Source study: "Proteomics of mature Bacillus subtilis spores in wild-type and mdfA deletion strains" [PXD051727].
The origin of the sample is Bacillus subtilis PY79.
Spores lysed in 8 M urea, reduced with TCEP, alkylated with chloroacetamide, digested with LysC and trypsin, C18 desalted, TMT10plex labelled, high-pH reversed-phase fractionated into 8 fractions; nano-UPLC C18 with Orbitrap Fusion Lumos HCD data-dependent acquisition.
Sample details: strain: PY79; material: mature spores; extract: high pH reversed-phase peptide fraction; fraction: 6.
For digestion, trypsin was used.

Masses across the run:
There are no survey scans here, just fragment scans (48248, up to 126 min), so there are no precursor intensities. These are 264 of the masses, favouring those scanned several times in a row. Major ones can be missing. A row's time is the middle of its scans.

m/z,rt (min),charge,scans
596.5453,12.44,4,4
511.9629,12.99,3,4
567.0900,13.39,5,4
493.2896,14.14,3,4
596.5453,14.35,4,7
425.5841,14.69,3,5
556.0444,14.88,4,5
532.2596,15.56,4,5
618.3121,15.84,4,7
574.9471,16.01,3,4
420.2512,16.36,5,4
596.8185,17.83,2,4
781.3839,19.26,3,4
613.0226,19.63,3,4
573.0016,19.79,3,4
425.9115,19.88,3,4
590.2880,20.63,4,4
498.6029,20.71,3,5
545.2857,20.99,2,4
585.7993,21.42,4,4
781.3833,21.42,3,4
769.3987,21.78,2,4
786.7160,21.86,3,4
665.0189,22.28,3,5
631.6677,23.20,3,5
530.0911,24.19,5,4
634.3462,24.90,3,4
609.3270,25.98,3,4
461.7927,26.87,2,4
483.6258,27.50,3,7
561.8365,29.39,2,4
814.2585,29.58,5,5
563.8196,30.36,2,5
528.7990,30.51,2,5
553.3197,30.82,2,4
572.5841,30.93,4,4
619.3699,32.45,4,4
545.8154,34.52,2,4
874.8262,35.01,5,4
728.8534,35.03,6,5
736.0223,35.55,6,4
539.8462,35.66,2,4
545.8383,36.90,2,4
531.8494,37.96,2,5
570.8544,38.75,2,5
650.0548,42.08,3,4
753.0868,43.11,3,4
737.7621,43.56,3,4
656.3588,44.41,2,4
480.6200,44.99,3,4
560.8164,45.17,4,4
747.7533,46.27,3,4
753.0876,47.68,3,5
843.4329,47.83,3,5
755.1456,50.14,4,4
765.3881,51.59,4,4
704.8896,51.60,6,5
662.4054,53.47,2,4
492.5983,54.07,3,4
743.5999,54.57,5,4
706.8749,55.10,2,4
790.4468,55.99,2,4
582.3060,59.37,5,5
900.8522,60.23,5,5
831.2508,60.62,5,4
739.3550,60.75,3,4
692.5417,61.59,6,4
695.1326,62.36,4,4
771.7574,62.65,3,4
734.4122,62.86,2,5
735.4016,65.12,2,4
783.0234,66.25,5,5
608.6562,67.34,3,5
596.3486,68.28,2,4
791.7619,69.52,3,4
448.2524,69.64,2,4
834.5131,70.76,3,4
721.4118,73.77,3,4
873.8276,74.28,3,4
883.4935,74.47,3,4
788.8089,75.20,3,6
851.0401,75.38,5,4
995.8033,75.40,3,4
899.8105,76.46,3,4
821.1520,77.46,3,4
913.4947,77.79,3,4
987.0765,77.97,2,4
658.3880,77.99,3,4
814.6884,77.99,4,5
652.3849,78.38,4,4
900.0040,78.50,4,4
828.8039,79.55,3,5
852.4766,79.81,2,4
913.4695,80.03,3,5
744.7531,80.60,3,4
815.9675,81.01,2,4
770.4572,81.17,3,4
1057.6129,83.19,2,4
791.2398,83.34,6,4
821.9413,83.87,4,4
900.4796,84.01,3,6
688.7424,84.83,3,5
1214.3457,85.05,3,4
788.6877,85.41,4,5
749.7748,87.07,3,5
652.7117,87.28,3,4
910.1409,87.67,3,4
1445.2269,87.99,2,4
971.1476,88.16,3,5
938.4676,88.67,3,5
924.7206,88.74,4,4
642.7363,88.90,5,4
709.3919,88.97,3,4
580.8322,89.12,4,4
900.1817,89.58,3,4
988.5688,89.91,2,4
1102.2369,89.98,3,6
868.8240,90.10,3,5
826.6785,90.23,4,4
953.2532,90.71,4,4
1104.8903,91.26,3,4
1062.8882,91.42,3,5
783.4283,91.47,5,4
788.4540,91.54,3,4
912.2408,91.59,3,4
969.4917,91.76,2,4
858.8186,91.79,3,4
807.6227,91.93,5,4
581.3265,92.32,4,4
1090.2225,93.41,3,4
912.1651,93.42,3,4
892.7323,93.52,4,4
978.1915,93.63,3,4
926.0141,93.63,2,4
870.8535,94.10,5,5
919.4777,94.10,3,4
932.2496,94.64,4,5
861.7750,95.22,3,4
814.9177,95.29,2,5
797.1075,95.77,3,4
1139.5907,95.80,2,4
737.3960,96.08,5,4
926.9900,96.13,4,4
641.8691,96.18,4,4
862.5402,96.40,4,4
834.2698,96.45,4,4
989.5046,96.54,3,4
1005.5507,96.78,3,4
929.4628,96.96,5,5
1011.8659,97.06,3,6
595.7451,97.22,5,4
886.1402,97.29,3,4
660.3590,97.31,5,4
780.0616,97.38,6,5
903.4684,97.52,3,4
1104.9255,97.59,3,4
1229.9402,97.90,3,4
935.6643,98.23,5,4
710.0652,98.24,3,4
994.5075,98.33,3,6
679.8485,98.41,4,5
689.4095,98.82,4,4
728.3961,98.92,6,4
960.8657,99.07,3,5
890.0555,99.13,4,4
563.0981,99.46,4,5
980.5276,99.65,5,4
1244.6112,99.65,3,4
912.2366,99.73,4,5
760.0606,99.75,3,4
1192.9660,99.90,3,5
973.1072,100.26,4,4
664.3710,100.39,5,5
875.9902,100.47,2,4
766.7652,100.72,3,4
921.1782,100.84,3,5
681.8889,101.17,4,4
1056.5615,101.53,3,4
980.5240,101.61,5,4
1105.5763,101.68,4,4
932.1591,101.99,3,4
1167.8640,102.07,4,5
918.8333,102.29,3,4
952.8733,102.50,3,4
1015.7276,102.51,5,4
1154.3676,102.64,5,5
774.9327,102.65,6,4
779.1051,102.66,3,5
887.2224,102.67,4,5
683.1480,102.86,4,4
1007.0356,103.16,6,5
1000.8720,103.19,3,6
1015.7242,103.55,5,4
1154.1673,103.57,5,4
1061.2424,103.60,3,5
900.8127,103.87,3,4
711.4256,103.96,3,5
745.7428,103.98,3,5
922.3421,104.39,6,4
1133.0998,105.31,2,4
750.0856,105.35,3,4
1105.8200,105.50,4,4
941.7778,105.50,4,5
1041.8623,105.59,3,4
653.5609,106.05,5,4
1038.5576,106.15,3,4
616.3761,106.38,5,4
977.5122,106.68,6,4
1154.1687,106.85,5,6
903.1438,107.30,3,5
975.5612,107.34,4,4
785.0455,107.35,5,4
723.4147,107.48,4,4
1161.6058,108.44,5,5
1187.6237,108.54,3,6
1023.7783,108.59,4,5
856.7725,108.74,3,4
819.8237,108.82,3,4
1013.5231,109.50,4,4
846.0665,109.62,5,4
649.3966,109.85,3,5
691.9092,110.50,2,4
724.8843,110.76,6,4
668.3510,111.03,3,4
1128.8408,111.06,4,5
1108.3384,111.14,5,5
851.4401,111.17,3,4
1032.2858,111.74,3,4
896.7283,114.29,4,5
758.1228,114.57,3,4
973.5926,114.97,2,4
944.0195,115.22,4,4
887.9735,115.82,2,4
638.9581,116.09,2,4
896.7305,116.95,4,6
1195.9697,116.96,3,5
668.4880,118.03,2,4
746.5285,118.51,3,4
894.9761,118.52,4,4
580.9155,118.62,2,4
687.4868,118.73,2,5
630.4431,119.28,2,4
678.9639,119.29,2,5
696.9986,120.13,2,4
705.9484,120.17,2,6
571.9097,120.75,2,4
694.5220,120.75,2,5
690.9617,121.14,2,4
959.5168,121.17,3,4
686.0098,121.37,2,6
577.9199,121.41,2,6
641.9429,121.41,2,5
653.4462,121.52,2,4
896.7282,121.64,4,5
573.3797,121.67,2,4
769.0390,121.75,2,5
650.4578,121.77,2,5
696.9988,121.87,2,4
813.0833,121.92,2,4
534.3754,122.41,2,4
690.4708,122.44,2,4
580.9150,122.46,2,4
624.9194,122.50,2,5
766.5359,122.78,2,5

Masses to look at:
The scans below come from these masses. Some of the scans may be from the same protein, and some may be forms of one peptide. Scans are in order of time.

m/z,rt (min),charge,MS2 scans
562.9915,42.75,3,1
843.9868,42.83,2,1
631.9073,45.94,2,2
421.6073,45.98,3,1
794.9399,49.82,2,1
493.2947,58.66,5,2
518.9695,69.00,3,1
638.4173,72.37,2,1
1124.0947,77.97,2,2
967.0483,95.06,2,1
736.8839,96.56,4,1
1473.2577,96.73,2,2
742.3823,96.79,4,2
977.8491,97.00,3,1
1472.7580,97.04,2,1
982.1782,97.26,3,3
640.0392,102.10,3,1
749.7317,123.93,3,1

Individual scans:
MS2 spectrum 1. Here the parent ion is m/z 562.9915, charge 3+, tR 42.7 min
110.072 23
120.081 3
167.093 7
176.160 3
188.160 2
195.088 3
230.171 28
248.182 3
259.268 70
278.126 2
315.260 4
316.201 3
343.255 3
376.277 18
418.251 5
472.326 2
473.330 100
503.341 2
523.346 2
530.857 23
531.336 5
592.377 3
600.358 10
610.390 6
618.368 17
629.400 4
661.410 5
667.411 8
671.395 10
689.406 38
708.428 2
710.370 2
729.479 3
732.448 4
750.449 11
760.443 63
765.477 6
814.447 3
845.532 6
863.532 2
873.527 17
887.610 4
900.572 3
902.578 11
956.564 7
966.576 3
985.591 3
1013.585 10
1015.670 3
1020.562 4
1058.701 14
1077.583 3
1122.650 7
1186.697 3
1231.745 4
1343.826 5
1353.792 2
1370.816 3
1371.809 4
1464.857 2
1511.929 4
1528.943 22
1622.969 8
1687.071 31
What each peak is:
473.330  y2
760.443  b6
689.406  b5
230.171  tag ion
110.072  Imm-H
376.277  y1
873.527  b7
618.368  b4
750.449  y5-64
600.358  b4-18
671.395  b5-18
1013.585  b9-64
667.411  y4
167.093  int GH-28
956.564  b8-64
845.532  a7
610.390  y3
531.336  b3
418.251  b2
661.410  a5
732.448  a6
1020.562  b8
195.088  int GH
1077.583  b9
814.447  y5
592.377  y3-18
863.532  y6-64
503.341  a3
Ranked matches: {"[TMT6plex]-STLSAAIM[Oxidation]GHPK[TMT6plex]": "99%"}

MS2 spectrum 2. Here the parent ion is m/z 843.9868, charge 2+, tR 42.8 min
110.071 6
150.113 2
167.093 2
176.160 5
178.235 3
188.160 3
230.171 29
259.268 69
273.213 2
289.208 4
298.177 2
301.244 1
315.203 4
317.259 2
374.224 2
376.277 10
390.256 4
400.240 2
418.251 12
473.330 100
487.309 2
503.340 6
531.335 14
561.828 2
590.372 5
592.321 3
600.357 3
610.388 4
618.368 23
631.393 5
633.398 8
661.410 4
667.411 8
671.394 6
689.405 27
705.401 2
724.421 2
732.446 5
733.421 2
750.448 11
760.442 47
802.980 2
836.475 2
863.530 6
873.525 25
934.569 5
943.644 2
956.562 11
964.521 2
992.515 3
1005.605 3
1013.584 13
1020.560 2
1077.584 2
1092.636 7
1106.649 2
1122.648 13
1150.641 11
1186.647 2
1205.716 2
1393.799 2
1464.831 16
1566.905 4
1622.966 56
The same neutral mass as scan 1, in a different charge state and at about the same time. Shared peaks include that scan's b6, b7, b8, b9, y1, y2, y3 and y4.
What each peak is:
473.330  y2
760.442  b6
230.171  tag ion
689.405  b5
873.525  b7
618.368  b4
531.335  b3
1013.584  b9-64
418.251  b2
750.448  y5-64
956.562  b8-64
1150.641  b10-64
376.277  y1
667.411  y4
1092.636  y9-64
110.071  Imm-H
671.394  b5-18
503.340  a3
863.530  y6-64
590.372  a4
934.569  y7-64
732.446  a6
289.208  a1
661.410  a5
610.388  y3
390.256  a2
1005.605  y8-64
600.357  b4-18
1020.560  b8
1077.584  b9
1205.716  y10-64
400.240  b2-18
Ranked matches: {"[TMT6plex]-STLSAAIM[Oxidation]GHPK[TMT6plex]": "99%"}

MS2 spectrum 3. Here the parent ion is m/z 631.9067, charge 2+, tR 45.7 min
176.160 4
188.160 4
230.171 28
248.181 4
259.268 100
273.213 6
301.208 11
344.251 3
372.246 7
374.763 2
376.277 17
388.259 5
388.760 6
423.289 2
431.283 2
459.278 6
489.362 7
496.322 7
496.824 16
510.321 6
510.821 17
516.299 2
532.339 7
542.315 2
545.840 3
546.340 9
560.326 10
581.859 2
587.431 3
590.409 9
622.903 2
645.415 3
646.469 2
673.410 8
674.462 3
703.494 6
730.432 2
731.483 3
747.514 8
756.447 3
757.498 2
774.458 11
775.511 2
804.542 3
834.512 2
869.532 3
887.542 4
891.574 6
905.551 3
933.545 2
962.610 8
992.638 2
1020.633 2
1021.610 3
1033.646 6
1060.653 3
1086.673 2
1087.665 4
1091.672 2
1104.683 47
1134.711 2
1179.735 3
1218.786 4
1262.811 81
What each peak is:
1262.811  prec
230.171  tag ion
376.277  y1
774.458  b6
301.208  b1
560.326  b4
590.409  y3
673.410  b5
962.610  y7
372.246  b2
489.362  y2
459.278  b3
891.574  y6
703.494  y4
273.213  a1
887.542  b7
756.447  b6-18
804.542  y5
344.251  a2
645.415  a5
869.532  b7-18
431.283  a3
622.903  prec-18^2+
542.315  b4-18
Ranked matches: {"[TMT6plex]-AASTLTIK[TMT6plex]": "99%"}

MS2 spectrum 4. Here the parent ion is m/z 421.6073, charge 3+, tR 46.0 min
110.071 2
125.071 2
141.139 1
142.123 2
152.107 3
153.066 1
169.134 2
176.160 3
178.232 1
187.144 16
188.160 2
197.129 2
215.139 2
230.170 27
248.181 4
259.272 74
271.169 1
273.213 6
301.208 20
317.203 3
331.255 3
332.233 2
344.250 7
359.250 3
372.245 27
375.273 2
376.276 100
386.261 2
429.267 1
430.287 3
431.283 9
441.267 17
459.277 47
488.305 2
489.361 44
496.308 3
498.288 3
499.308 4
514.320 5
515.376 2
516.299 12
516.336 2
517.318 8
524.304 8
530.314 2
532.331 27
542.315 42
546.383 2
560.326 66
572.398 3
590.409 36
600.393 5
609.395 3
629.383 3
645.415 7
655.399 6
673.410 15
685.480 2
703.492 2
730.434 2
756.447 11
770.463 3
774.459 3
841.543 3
Same neutral mass as scan 3, in a different charge state and at about the same time. The peaks in common include that scan's b3, b4, b5, b6, y1, y2, y3 and y4.
What each peak is:
376.276  y1
560.326  b4
459.277  b3
489.361  y2
542.315  b4-18
590.409  y3
532.331  a4
230.170  tag ion
372.245  b2
301.208  b1
441.267  b3-18
187.144  int TL-28
673.410  b5
756.447  b6-18
431.283  a3
645.415  a5
344.250  a2
273.213  a1
655.399  b5-18
774.459  b6
359.250  y1-17
572.398  y3-18
685.480  y4-18
197.129  int TL-18
215.139  int TL
703.492  y4
Ranked matches: {"[TMT6plex]-AASTLTIK[TMT6plex]": "99%"}

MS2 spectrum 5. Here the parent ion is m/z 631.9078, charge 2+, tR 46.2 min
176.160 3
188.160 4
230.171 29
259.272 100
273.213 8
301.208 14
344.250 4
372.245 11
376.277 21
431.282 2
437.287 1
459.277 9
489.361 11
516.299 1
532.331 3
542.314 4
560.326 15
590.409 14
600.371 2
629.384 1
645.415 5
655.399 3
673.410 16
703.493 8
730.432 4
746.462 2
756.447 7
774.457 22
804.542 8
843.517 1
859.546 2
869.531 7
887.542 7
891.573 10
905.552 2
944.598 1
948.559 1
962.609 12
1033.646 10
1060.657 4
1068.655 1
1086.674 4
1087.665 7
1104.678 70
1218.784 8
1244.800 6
The same neutral mass as scan 4, at another charge and at about the same time. The peaks in common include that scan's b3, b4, b5, b6, y1, y2, y3 and y4.
What each peak is:
230.171  tag ion
774.457  b6
376.277  y1
673.410  b5
560.326  b4
301.208  b1
590.409  y3
962.609  y7
489.361  y2
372.245  b2
891.573  y6
459.277  b3
703.493  y4
273.213  a1
804.542  y5
887.542  b7
756.447  b6-18
869.531  b7-18
645.415  a5
542.314  b4-18
344.250  a2
532.331  a4
655.399  b5-18
431.282  a3
746.462  a6
859.546  a7
944.598  y7-18
437.287  y6-18^2+
Ranked matches: {"[TMT6plex]-AASTLTIK[TMT6plex]": "99%"}

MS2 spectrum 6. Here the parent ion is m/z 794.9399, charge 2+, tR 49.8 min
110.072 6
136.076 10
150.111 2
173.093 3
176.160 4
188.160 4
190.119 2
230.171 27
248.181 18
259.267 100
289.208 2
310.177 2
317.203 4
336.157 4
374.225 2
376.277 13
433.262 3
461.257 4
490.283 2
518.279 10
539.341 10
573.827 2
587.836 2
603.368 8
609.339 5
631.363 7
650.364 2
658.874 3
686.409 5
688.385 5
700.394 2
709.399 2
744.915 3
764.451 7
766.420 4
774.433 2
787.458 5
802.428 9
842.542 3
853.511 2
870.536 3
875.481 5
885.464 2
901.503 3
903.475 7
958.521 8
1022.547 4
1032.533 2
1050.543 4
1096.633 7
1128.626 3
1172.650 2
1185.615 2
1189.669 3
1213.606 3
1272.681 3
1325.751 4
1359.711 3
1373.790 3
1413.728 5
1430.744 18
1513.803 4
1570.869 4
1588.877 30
What each peak is:
1588.877  prec
230.171  tag ion
376.277  y1
539.341  y2
136.076  Imm-Y
518.279  b4
802.428  b7
603.368  a5
958.521  y6
631.363  b5
903.475  b8
686.409  y3
875.481  a8
688.385  b6
787.458  y4
1050.543  b9
1022.547  a9
461.257  b3
317.203  b1
433.262  a3
1213.606  b10
901.503  y5
1128.626  y8
1272.681  y10
374.225  b2
289.208  a1
774.433  a7
1032.533  b9-18
885.464  b8-18
1185.615  a10
490.283  a4
Ranked matches: {"[TMT6plex]-SGSGIGNTFYK[TMT6plex]": "99%"}

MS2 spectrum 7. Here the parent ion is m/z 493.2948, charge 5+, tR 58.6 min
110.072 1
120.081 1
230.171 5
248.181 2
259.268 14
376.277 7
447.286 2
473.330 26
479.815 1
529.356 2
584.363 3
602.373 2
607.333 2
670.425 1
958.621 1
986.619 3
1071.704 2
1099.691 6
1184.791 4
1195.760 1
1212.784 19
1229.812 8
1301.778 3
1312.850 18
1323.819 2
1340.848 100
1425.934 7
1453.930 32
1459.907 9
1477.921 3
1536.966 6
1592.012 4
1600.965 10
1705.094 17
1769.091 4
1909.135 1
What each peak is:
1340.848  b7
1453.930  b8
473.330  y2
1212.784  b6
1312.850  a7
1600.965  b9
376.277  y1
1425.934  a8
1536.966  b9-64
230.171  tag ion
1184.791  a6
986.619  b4
584.363  y3-18
1323.819  b7-17
602.373  y3
1195.760  b6-17
958.621  a4
Ranked matches: {"[TMT6plex]-K[TMT6plex]RNEILQLM[Oxidation]M[Oxidation]IEPK[TMT6plex]": "99%"}

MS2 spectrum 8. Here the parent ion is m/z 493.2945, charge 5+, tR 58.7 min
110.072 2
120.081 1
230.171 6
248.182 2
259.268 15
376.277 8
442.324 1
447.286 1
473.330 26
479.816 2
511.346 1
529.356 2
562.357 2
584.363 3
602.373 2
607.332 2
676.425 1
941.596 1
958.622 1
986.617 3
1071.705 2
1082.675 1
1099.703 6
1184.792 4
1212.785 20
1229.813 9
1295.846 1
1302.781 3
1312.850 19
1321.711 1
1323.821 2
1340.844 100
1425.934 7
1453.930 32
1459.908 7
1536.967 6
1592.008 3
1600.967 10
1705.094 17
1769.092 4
The same precursor as scan 7 and at about the same time. Shared peaks include scan 7's b4, b6, b7, b8, b9, y1, y2 and y3.
What each peak is:
1340.844  b7
1453.930  b8
473.330  y2
1212.785  b6
1312.850  a7
1600.967  b9
376.277  y1
1425.934  a8
1099.703  b5
1536.967  b9-64
230.171  tag ion
1184.792  a6
986.617  b4
584.363  y3-18
1323.821  b7-17
1071.705  a5
602.373  y3
1082.675  b5-17
958.622  a4
Ranked matches: {"[TMT6plex]-K[TMT6plex]RNEILQLM[Oxidation]M[Oxidation]IEPK[TMT6plex]": "99%"}

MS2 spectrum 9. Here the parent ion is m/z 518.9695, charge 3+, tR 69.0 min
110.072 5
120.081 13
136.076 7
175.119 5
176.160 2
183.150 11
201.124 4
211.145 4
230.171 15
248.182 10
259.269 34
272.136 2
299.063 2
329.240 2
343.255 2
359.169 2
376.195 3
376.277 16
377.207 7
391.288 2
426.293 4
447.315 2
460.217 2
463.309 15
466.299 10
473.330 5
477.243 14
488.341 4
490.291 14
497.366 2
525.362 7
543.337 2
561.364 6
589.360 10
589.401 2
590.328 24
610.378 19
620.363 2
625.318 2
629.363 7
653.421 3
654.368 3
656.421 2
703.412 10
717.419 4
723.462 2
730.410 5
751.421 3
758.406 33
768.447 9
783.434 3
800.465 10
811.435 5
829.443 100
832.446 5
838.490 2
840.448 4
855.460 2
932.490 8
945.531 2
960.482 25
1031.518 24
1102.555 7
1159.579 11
What each peak is: no ion series assigned
Ranked matches: none found

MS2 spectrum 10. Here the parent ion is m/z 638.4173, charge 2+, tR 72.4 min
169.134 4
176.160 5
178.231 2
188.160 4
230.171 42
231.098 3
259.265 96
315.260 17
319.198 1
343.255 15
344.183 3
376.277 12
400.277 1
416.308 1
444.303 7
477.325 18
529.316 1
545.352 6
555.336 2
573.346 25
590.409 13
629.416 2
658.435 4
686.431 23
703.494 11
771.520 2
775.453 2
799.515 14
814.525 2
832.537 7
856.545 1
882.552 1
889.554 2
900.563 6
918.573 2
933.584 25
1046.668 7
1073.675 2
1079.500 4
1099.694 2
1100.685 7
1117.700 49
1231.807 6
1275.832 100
What each peak is:
1275.832  prec
230.171  tag ion
573.346  b3
933.584  y6
686.431  b4
477.325  y2
315.260  a1
343.255  b1
799.515  b5
590.409  y3
376.277  y1
703.494  y4
832.537  y5
444.303  b2
545.352  a3
900.563  b6
658.435  a4
344.183  int TEL
555.336  b3-18
629.416  prec-18^2+
771.520  a5
814.525  y5-18
882.552  b6-18
416.308  a2
Ranked matches: {"[TMT6plex]-ITELLTK[TMT6plex]": "99%"}

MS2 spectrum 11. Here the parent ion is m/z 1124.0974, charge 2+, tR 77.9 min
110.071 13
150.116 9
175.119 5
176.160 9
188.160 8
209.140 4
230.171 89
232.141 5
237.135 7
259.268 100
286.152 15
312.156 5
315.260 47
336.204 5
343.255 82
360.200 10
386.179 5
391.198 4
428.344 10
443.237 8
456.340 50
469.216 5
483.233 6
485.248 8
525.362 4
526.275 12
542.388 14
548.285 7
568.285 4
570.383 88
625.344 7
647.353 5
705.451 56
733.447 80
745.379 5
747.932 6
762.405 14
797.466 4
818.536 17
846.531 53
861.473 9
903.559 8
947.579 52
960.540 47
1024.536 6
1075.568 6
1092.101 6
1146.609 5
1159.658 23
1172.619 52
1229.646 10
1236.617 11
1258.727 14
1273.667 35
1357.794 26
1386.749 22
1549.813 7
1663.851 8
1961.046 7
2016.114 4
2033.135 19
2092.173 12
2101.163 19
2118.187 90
What each peak is:
230.171  tag ion
570.383  b3
343.255  b1
733.447  b4
705.451  a4
846.531  b5
947.579  b6
456.340  b2
315.260  a1
1357.794  b10
1159.658  b8
818.536  a5
542.388  a3
1258.727  b9
110.071  Imm-H
1236.617  y11-64
360.200  y3
428.344  a2
443.237  y4-64
548.285  int PDVVH
237.135  int VH
1092.101  prec-64^2+
747.932  b11^2+
1024.536  y9-64
336.204  int VVH
647.353  int PDVVHV
175.119  y1
312.156  int PDV
232.141  y2
797.466  b12^2+
209.140  int VH-28
391.198  int LNY
Ranked matches: {"[TMT6plex]-LLNYITPDVVHVM[Oxidation]M[Oxidation]QGR": "99%"}

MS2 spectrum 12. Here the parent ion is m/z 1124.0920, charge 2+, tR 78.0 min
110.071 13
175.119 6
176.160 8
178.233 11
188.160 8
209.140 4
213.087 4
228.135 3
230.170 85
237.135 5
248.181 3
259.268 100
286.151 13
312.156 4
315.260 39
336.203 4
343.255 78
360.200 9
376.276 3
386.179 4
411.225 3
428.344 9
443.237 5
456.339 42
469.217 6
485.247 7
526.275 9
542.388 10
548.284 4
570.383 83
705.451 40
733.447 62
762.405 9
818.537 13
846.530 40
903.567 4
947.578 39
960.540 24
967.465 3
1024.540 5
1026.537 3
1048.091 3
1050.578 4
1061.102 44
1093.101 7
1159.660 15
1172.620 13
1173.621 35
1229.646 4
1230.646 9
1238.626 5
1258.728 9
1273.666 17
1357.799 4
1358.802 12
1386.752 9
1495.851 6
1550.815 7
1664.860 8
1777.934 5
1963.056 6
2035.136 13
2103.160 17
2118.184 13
The same precursor as scan 11 and at about the same time. The peaks in common include scan 11's b4, b5, b6, b8, b9, b10, y1 and y3.
What each peak is:
230.170  tag ion
570.383  b3
343.255  b1
733.447  b4
456.339  b2
846.530  b5
705.451  a4
947.578  b6
315.260  a1
1159.660  b8
110.071  Imm-H
818.537  a5
542.388  a3
1258.728  b9
428.344  a2
360.200  y3
175.119  y1
237.135  int VH
443.237  y4-64
1024.540  y9-64
209.140  int VH-28
548.284  int PDVVH
1357.799  b10
336.203  int VVH
312.156  int PDV
213.087  int PD
228.135  int LN
411.225  int PDVV
Ranked matches: {"[TMT6plex]-LLNYITPDVVHVM[Oxidation]M[Oxidation]QGR": "99%"}

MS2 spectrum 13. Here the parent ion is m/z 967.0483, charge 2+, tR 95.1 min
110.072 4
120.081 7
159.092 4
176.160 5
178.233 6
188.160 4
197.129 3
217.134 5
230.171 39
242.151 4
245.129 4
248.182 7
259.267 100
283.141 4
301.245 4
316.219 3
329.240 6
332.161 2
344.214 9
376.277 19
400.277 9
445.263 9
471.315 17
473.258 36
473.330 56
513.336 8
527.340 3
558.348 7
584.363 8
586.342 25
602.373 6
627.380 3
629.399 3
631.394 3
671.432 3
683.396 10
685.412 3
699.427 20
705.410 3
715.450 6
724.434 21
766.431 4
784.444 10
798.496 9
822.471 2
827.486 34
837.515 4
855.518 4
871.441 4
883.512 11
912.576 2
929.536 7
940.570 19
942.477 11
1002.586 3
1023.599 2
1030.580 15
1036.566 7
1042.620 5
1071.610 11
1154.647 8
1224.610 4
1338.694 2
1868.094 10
Compared with scan 8, this peptide measures about 529.35 Da lighter. Recurring here: that scan's y1, y2 and y3. Moved by the same mass: scan 8's b9 to 1071.610 (b7 here).
What each peak is:
473.330  y2
230.171  tag ion
473.258  b2
827.486  b5
586.342  b3
699.427  b4
376.277  y1
940.570  b6
1071.610  b7
798.496  y5-64
445.263  a2
344.214  b1
1154.647  b8-64
584.363  y3-18
929.536  y6-64
558.348  a3
602.373  y3
1042.620  y7-64
316.219  a1
671.432  a4
912.576  a6
Ranked matches: {"[TMT6plex]-NEILQLMM[Oxidation]IEPK[TMT6plex]": "95%"}
Probable co-eluting peptide: [TMT6plex]-VAAPDTVFPFSQAESVWLPNHK[TMT6plex], 3+, precursor 966.86. Ions: b2 400.277, b3 471.315, y2 513.336, y3 627.380, b5 683.396, y4 724.434, b6 784.444, y5 837.515, b7 883.512, y6 1023.599, b8 1030.580

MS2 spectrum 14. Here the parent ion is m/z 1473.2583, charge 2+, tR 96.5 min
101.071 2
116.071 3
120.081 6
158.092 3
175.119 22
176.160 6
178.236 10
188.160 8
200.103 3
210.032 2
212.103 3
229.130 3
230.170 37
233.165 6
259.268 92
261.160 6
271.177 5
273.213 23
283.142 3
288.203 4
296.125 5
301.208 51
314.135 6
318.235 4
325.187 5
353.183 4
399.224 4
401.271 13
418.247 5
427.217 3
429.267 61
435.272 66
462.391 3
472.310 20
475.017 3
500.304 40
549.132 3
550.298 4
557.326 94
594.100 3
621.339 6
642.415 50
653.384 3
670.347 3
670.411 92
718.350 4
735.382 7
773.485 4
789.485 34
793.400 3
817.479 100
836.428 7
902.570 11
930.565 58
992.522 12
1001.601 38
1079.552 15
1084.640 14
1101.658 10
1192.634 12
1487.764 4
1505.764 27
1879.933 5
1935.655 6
What each peak is:
817.479  b6
557.326  b4
670.411  b5
435.272  y3
429.267  b2
930.565  b7
301.208  b1
642.415  a5
500.304  b3
1001.601  b8
230.170  tag ion
789.485  a6
1505.764  y14
273.213  a1
175.119  y1
472.310  a3
1079.552  y10
1084.640  b9-64
401.271  a2
1192.634  y11
992.522  y9
902.570  a7
735.382  y6
836.428  y7
120.081  Imm-F
233.165  int LF-28
261.160  int LF
621.339  y5
314.135  int PSE
418.247  y3-17
1879.933  y17-64
271.177  y2-17
296.125  int PSE-18
550.298  y4
1487.764  y14-18
288.203  y2
718.350  y6-17
158.092  y1-17
653.384  b5-17
427.217  int PSEI
200.103  int QA
101.071  Imm-Q
Ranked matches: {"[TMT6plex]-AQAGLFLAM[Oxidation]QYPSEISGVTNADFLR picked at isotope +1": "98%"}

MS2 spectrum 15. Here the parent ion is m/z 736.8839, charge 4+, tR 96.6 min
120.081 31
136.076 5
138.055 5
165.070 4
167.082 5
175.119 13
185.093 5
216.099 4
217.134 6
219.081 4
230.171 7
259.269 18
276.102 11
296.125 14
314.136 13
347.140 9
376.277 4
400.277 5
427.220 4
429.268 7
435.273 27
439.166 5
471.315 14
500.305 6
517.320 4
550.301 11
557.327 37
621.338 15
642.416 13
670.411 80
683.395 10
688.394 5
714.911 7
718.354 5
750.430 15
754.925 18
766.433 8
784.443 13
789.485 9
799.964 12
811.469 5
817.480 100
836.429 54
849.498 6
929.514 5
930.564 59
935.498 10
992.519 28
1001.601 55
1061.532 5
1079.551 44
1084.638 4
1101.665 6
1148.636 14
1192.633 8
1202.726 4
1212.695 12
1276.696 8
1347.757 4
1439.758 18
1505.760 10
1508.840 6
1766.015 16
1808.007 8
What each peak is:
817.480  b6
670.411  b5
930.564  b7
1001.601  b8
836.429  y7
1079.551  y10
557.327  b4
120.081  Imm-F
992.519  y9
435.273  y3
1439.758  b11
621.338  y5
1148.636  b9
296.125  int PSE-18
642.416  a5
175.119  y1
314.136  int PSE
1212.695  b10-64
550.301  y4
276.102  int M[Oxidation]Q
935.498  y8
1505.760  y14
789.485  a6
347.140  int AM[Oxidation]Q
1192.633  y11
1276.696  b10
429.268  b2
230.171  tag ion
500.305  b3
718.354  y6-17
136.076  Imm-Y
439.166  int M[Oxidation]QY
167.082  int PS-18
1061.532  y10-18
185.093  int PS
216.099  int TN
1084.638  b9-64
219.081  int AM[Oxidation]
427.220  int PSEI
Ranked matches: {"[TMT6plex]-AQAGLFLAM[Oxidation]QYPSEISGVTNADFLR": "99%"}
Probable co-eluting peptide: [TMT6plex]-VAAPDTVFPFSQAESVWLPNHK[TMT6plex]DVLETAR, 5+, precursor 737.39. Ions: b2 400.277, b3 471.315, b5 683.395, b6 784.443, y11 1508.840, y13 1808.007

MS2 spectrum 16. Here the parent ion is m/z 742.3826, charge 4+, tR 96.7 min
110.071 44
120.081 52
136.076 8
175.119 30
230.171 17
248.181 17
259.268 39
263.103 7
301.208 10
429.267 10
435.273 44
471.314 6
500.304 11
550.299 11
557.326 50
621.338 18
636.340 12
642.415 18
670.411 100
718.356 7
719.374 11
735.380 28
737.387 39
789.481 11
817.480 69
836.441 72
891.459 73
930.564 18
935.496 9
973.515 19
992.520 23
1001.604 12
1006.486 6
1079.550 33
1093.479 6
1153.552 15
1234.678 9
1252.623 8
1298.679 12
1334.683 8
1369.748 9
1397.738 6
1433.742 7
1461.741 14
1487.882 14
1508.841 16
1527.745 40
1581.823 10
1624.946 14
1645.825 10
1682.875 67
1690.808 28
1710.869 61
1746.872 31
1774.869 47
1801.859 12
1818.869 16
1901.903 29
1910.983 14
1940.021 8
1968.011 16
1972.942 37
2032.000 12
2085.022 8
Compared with scan 15, this peptide measures about 21.99 Da heavier. Shared peaks include scan 15's b8, y1, y3, y4, y5, y8, y9 and y10. Shifted by that mass: scan 15's y14 to 1527.745.
What each peak is:
670.411  b5
817.480  b6
1710.869  b14-64
120.081  Imm-F
557.326  b4
1774.869  b14
435.273  y3
1527.745  y14
1972.942  y18-64
1079.550  y10
1746.872  a14
175.119  y1
1901.903  y17-64
1690.808  y15
735.380  y6
992.520  y9
621.338  y5
642.415  a5
930.564  b7
230.171  tag ion
1968.011  b17-64
1818.869  y16
1910.983  b16-64
2032.000  b17
1001.604  b8
550.299  y4
500.304  b3
789.481  a6
301.208  b1
429.267  b2
935.496  y8
136.076  Imm-Y
263.103  int DF
718.356  y6-17
Ranked matches: {"[TMT6plex]-AQAGLFLAM[Oxidation]QYPSEISGVTNADFLR + a sodium ion in place of a proton (+21.982 Da) (site open)": "90%"}

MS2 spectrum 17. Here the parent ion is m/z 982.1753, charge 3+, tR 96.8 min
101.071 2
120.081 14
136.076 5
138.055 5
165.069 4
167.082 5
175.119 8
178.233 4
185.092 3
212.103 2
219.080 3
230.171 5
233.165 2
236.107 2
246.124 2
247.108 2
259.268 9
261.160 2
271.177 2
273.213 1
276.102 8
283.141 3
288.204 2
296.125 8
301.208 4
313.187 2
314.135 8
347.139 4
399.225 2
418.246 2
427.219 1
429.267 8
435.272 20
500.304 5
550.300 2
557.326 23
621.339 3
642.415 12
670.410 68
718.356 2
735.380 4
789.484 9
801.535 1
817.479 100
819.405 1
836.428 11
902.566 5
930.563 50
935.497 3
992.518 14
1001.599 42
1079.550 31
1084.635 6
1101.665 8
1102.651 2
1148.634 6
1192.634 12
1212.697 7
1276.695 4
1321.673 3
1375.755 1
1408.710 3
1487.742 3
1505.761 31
Same neutral mass as scan 15, at another charge and at about the same time. Recurring here: that scan's y4, y5, y7, y8, y9, y10, y11 and y14.
What each peak is:
817.479  b6
670.410  b5
930.563  b7
1001.599  b8
1505.761  y14
1079.550  y10
557.326  b4
435.272  y3
992.518  y9
120.081  Imm-F
1192.634  y11
642.415  a5
836.428  y7
789.484  a6
175.119  y1
429.267  b2
276.102  int M[Oxidation]Q
296.125  int PSE-18
314.135  int PSE
1212.697  b10-64
1084.635  b9-64
1148.634  b9
230.171  tag ion
902.566  a7
136.076  Imm-Y
500.304  b3
167.082  int PS-18
301.208  b1
347.139  int AM[Oxidation]Q
735.380  y6
1276.695  b10
185.092  int PS
219.080  int AM[Oxidation]
1408.710  y13
1321.673  y12
1487.742  y14-18
621.339  y5
935.497  y8
550.300  y4
233.165  int LF-28
101.071  Imm-Q
261.160  int LF
288.204  y2
718.356  y6-17
418.246  y3-17
271.177  y2-17
273.213  a1
427.219  int PSEI
1375.755  b11-64
819.405  y7-17
Ranked matches: {"[TMT6plex]-AQAGLFLAM[Oxidation]QYPSEISGVTNADFLR": "99%"}

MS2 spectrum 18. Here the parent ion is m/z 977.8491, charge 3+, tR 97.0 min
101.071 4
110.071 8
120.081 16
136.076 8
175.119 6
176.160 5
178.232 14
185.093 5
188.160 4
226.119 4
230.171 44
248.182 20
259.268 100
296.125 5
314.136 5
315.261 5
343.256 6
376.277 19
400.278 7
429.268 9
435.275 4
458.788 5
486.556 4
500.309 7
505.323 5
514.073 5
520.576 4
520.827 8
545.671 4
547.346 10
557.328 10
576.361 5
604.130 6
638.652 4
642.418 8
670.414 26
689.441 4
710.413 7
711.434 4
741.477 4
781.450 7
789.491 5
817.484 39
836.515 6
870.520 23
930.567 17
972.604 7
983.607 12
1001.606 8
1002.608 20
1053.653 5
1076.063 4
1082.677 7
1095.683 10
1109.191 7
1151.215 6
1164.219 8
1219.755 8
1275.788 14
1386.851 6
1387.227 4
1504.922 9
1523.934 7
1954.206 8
What each peak is:
230.171  tag ion
817.484  b6
670.414  b5
1002.608  b8 isotope
930.567  b7
120.081  Imm-F
557.328  b4
429.268  b2
642.418  a5
136.076  Imm-Y
1001.606  b8
500.309  b3
175.119  y1
296.125  int PSE-18
314.136  int PSE
789.491  a6
435.275  y3
101.071  Imm-Q
Ranked matches: {"[TMT6plex]-AQAGLFLAMQYPSEISGVTNADFLR picked at isotope +3": "90%"}

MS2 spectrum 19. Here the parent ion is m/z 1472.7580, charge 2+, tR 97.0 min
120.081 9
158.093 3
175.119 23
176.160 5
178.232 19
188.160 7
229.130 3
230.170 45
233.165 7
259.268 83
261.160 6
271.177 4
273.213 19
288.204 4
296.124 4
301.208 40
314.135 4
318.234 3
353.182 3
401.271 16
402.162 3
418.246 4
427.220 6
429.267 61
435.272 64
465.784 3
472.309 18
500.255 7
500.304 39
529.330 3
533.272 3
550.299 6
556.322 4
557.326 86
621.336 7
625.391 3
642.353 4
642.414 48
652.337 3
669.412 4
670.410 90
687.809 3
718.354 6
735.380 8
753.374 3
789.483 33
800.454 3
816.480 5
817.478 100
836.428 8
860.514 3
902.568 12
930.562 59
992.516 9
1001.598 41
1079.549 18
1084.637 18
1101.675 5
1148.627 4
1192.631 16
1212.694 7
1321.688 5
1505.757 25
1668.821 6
Same neutral mass as scan 17, in a different charge state and at about the same time. Shared peaks include scan 17's y5, y6, y7, y9, y10, y11, y12 and y14.
What each peak is:
817.478  b6
670.410  b5
557.326  b4
435.272  y3
429.267  b2
930.562  b7
642.414  a5
230.170  tag ion
1001.598  b8
301.208  b1
500.304  b3
789.483  a6
1505.757  y14
175.119  y1
273.213  a1
472.309  a3
1079.549  y10
1084.637  b9-64
401.271  a2
1192.631  y11
902.568  a7
120.081  Imm-F
992.516  y9
836.428  y7
735.380  y6
1212.694  b10-64
233.165  int LF-28
621.336  y5
1668.821  y15
718.354  y6-17
261.160  int LF
550.299  y4
427.220  int PSEI
1321.688  y12
1148.627  b9
271.177  y2-17
314.135  int PSE
418.246  y3-17
296.124  int PSE-18
288.204  y2
529.330  a4
402.162  int TNAD
533.272  y4-17
158.093  y1-17
652.337  y12-18^2+
800.454  b6-17
Ranked matches: {"[TMT6plex]-AQAGLFLAM[Oxidation]QYPSEISGVTNADFLR": "99%"}

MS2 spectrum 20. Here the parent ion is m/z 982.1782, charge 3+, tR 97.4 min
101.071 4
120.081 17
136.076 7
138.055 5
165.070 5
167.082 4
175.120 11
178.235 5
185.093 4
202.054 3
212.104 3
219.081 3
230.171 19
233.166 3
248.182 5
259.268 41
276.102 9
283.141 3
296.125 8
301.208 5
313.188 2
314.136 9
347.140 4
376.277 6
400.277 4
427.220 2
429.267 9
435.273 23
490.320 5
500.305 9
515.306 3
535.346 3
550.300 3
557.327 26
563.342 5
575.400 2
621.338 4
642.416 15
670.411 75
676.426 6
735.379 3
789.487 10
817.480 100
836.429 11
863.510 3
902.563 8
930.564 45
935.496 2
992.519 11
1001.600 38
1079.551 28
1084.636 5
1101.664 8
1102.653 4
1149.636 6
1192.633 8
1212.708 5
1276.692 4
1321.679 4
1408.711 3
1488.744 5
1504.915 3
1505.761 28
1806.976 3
The same neutral mass as scan 15, at another charge. Recurring here: that scan's y4, y5, y7, y8, y9, y10, y11 and y14.
What each peak is:
817.480  b6
670.411  b5
930.564  b7
1001.600  b8
1505.761  y14
1079.551  y10
557.327  b4
435.273  y3
230.171  tag ion
120.081  Imm-F
642.416  a5
992.519  y9
836.429  y7
175.120  y1
789.487  a6
314.136  int PSE
276.102  int M[Oxidation]Q
429.267  b2
500.305  b3
902.563  a7
296.125  int PSE-18
1192.633  y11
136.076  Imm-Y
1488.744  y14-17
301.208  b1
1084.636  b9-64
1321.679  y12
347.140  int AM[Oxidation]Q
167.082  int PS-18
185.093  int PS
1276.692  b10
621.338  y5
101.071  Imm-Q
735.379  y6
219.081  int AM[Oxidation]
1408.711  y13
550.300  y4
935.496  y8
427.220  int PSEI
Ranked matches: {"[TMT6plex]-AQAGLFLAM[Oxidation]QYPSEISGVTNADFLR": "99%"}

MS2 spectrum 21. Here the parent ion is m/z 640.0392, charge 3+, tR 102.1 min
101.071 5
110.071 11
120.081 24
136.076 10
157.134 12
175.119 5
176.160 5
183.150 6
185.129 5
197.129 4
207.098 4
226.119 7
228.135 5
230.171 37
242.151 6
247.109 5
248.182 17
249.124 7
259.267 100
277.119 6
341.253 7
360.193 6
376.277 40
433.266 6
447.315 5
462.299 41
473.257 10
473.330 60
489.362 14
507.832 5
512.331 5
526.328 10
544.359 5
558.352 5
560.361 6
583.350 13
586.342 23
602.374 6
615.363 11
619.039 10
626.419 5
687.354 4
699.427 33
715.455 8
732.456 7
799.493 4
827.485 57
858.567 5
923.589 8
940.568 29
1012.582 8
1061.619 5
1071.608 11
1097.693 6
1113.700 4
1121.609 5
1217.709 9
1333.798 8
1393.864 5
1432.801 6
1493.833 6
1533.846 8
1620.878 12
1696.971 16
What each peak is:
473.330  y2
827.485  b5
376.277  y1
230.171  tag ion
699.427  b4
940.568  b6
586.342  b3
1071.608  b7
473.257  b2
715.455  y4
602.374  y3
101.071  Imm-Q
558.352  a3
799.493  a5
Ranked matches: {"[TMT6plex]-NEILQLMMIEPK[TMT6plex] picked at isotope +1": "99%"}

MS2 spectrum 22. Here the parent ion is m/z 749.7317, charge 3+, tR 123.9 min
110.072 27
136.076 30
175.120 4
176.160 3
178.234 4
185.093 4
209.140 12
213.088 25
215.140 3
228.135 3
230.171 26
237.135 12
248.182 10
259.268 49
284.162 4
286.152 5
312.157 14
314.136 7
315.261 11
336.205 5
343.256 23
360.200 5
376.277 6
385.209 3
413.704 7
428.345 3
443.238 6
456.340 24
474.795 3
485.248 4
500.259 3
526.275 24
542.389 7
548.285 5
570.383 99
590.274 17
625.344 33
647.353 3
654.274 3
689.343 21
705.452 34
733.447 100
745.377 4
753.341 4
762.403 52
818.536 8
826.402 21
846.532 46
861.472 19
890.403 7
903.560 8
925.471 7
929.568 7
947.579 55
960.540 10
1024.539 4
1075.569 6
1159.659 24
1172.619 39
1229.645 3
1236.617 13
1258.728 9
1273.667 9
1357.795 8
Same neutral mass as scan 12, at another charge, but 46 min later. The peaks in common include scan 12's b4, b5, b6, b8, b9, b10, y1 and y3.
What each peak is:
733.447  b4
570.383  b3
947.579  b6
846.532  b5
705.452  a4
136.076  Imm-Y
110.072  Imm-H
230.171  tag ion
213.088  int PD
1159.659  b8
456.340  b2
343.256  b1
826.402  y7-64
689.343  y6-64
590.274  y5-64
312.157  int PDV
1236.617  y11-64
209.140  int VH-28
237.135  int VH
315.261  a1
1258.728  b9
818.536  a5
1357.795  b10
925.471  y8-64
314.136  int TPD
929.568  b6-18
890.403  y7
542.389  a3
443.238  y4-64
360.200  y3
548.285  int PDVVH
336.205  int VVH
175.120  y1
1024.539  y9-64
185.093  int PD-28
753.341  y6
647.353  int PDVVHV
228.135  int LN
428.345  a2
215.140  int IT
654.274  y5
Ranked matches: {"[TMT6plex]-LLNYITPDVVHVM[Oxidation]M[Oxidation]QGR": "99%"}

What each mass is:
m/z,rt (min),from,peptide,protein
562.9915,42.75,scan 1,[TMT6plex]-STLSAAIM[Oxidation]GHPK[TMT6plex],sufC
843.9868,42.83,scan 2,[TMT6plex]-STLSAAIM[Oxidation]GHPK[TMT6plex],sufC
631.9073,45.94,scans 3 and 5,[TMT6plex]-AASTLTIK[TMT6plex],sufC
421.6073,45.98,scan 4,[TMT6plex]-AASTLTIK[TMT6plex],sufC
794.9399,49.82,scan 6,[TMT6plex]-SGSGIGNTFYK[TMT6plex],fruA
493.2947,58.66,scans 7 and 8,[TMT6plex]-K[TMT6plex]RNEILQLM[Oxidation]M[Oxidation]IEPK[TMT6plex],sufC
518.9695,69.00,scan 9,no label,-
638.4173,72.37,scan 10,[TMT6plex]-ITELLTK[TMT6plex],fruA
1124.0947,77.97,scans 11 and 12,[TMT6plex]-LLNYITPDVVHVM[Oxidation]M[Oxidation]QGR,sufC
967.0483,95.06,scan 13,[TMT6plex]-NEILQLMM[Oxidation]IEPK[TMT6plex],sufC
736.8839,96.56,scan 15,[TMT6plex]-AQAGLFLAM[Oxidation]QYPSEISGVTNADFLR,sufC
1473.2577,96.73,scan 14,[TMT6plex]-AQAGLFLAM[Oxidation]QYPSEISGVTNADFLR picked at isotope +1,sufC
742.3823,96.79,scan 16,[TMT6plex]-AQAGLFLAM[Oxidation]QYPSEISGVTNADFLR with a sodium ion in place of a proton (+21.982 Da) (unlocalised),sufC
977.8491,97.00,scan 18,[TMT6plex]-AQAGLFLAMQYPSEISGVTNADFLR picked at isotope +3,sufC
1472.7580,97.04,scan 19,[TMT6plex]-AQAGLFLAM[Oxidation]QYPSEISGVTNADFLR,sufC
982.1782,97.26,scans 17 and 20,[TMT6plex]-AQAGLFLAM[Oxidation]QYPSEISGVTNADFLR,sufC
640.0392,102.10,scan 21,[TMT6plex]-NEILQLMMIEPK[TMT6plex] picked at isotope +1,sufC
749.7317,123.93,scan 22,[TMT6plex]-LLNYITPDVVHVM[Oxidation]M[Oxidation]QGR,sufC

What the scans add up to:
- Scans 1, 2, 3, 4, 5, 7, 8, 11, 12, 13, 14, 15, 16, 17, 18, 19, 20, 21 and 22: 6 peptides of Vegetative protein 296 (sufC, P80866). These scans cover residues 2-9, 45-56, 80-104, 154-167 and 209-225 of its 261 residues.
- Scans 6 and 10: 2 peptides of PTS system fructose-specific EIIABC component (fruA, P71012). These scans cover residues 3-9 and 293-303 of its 635 residues.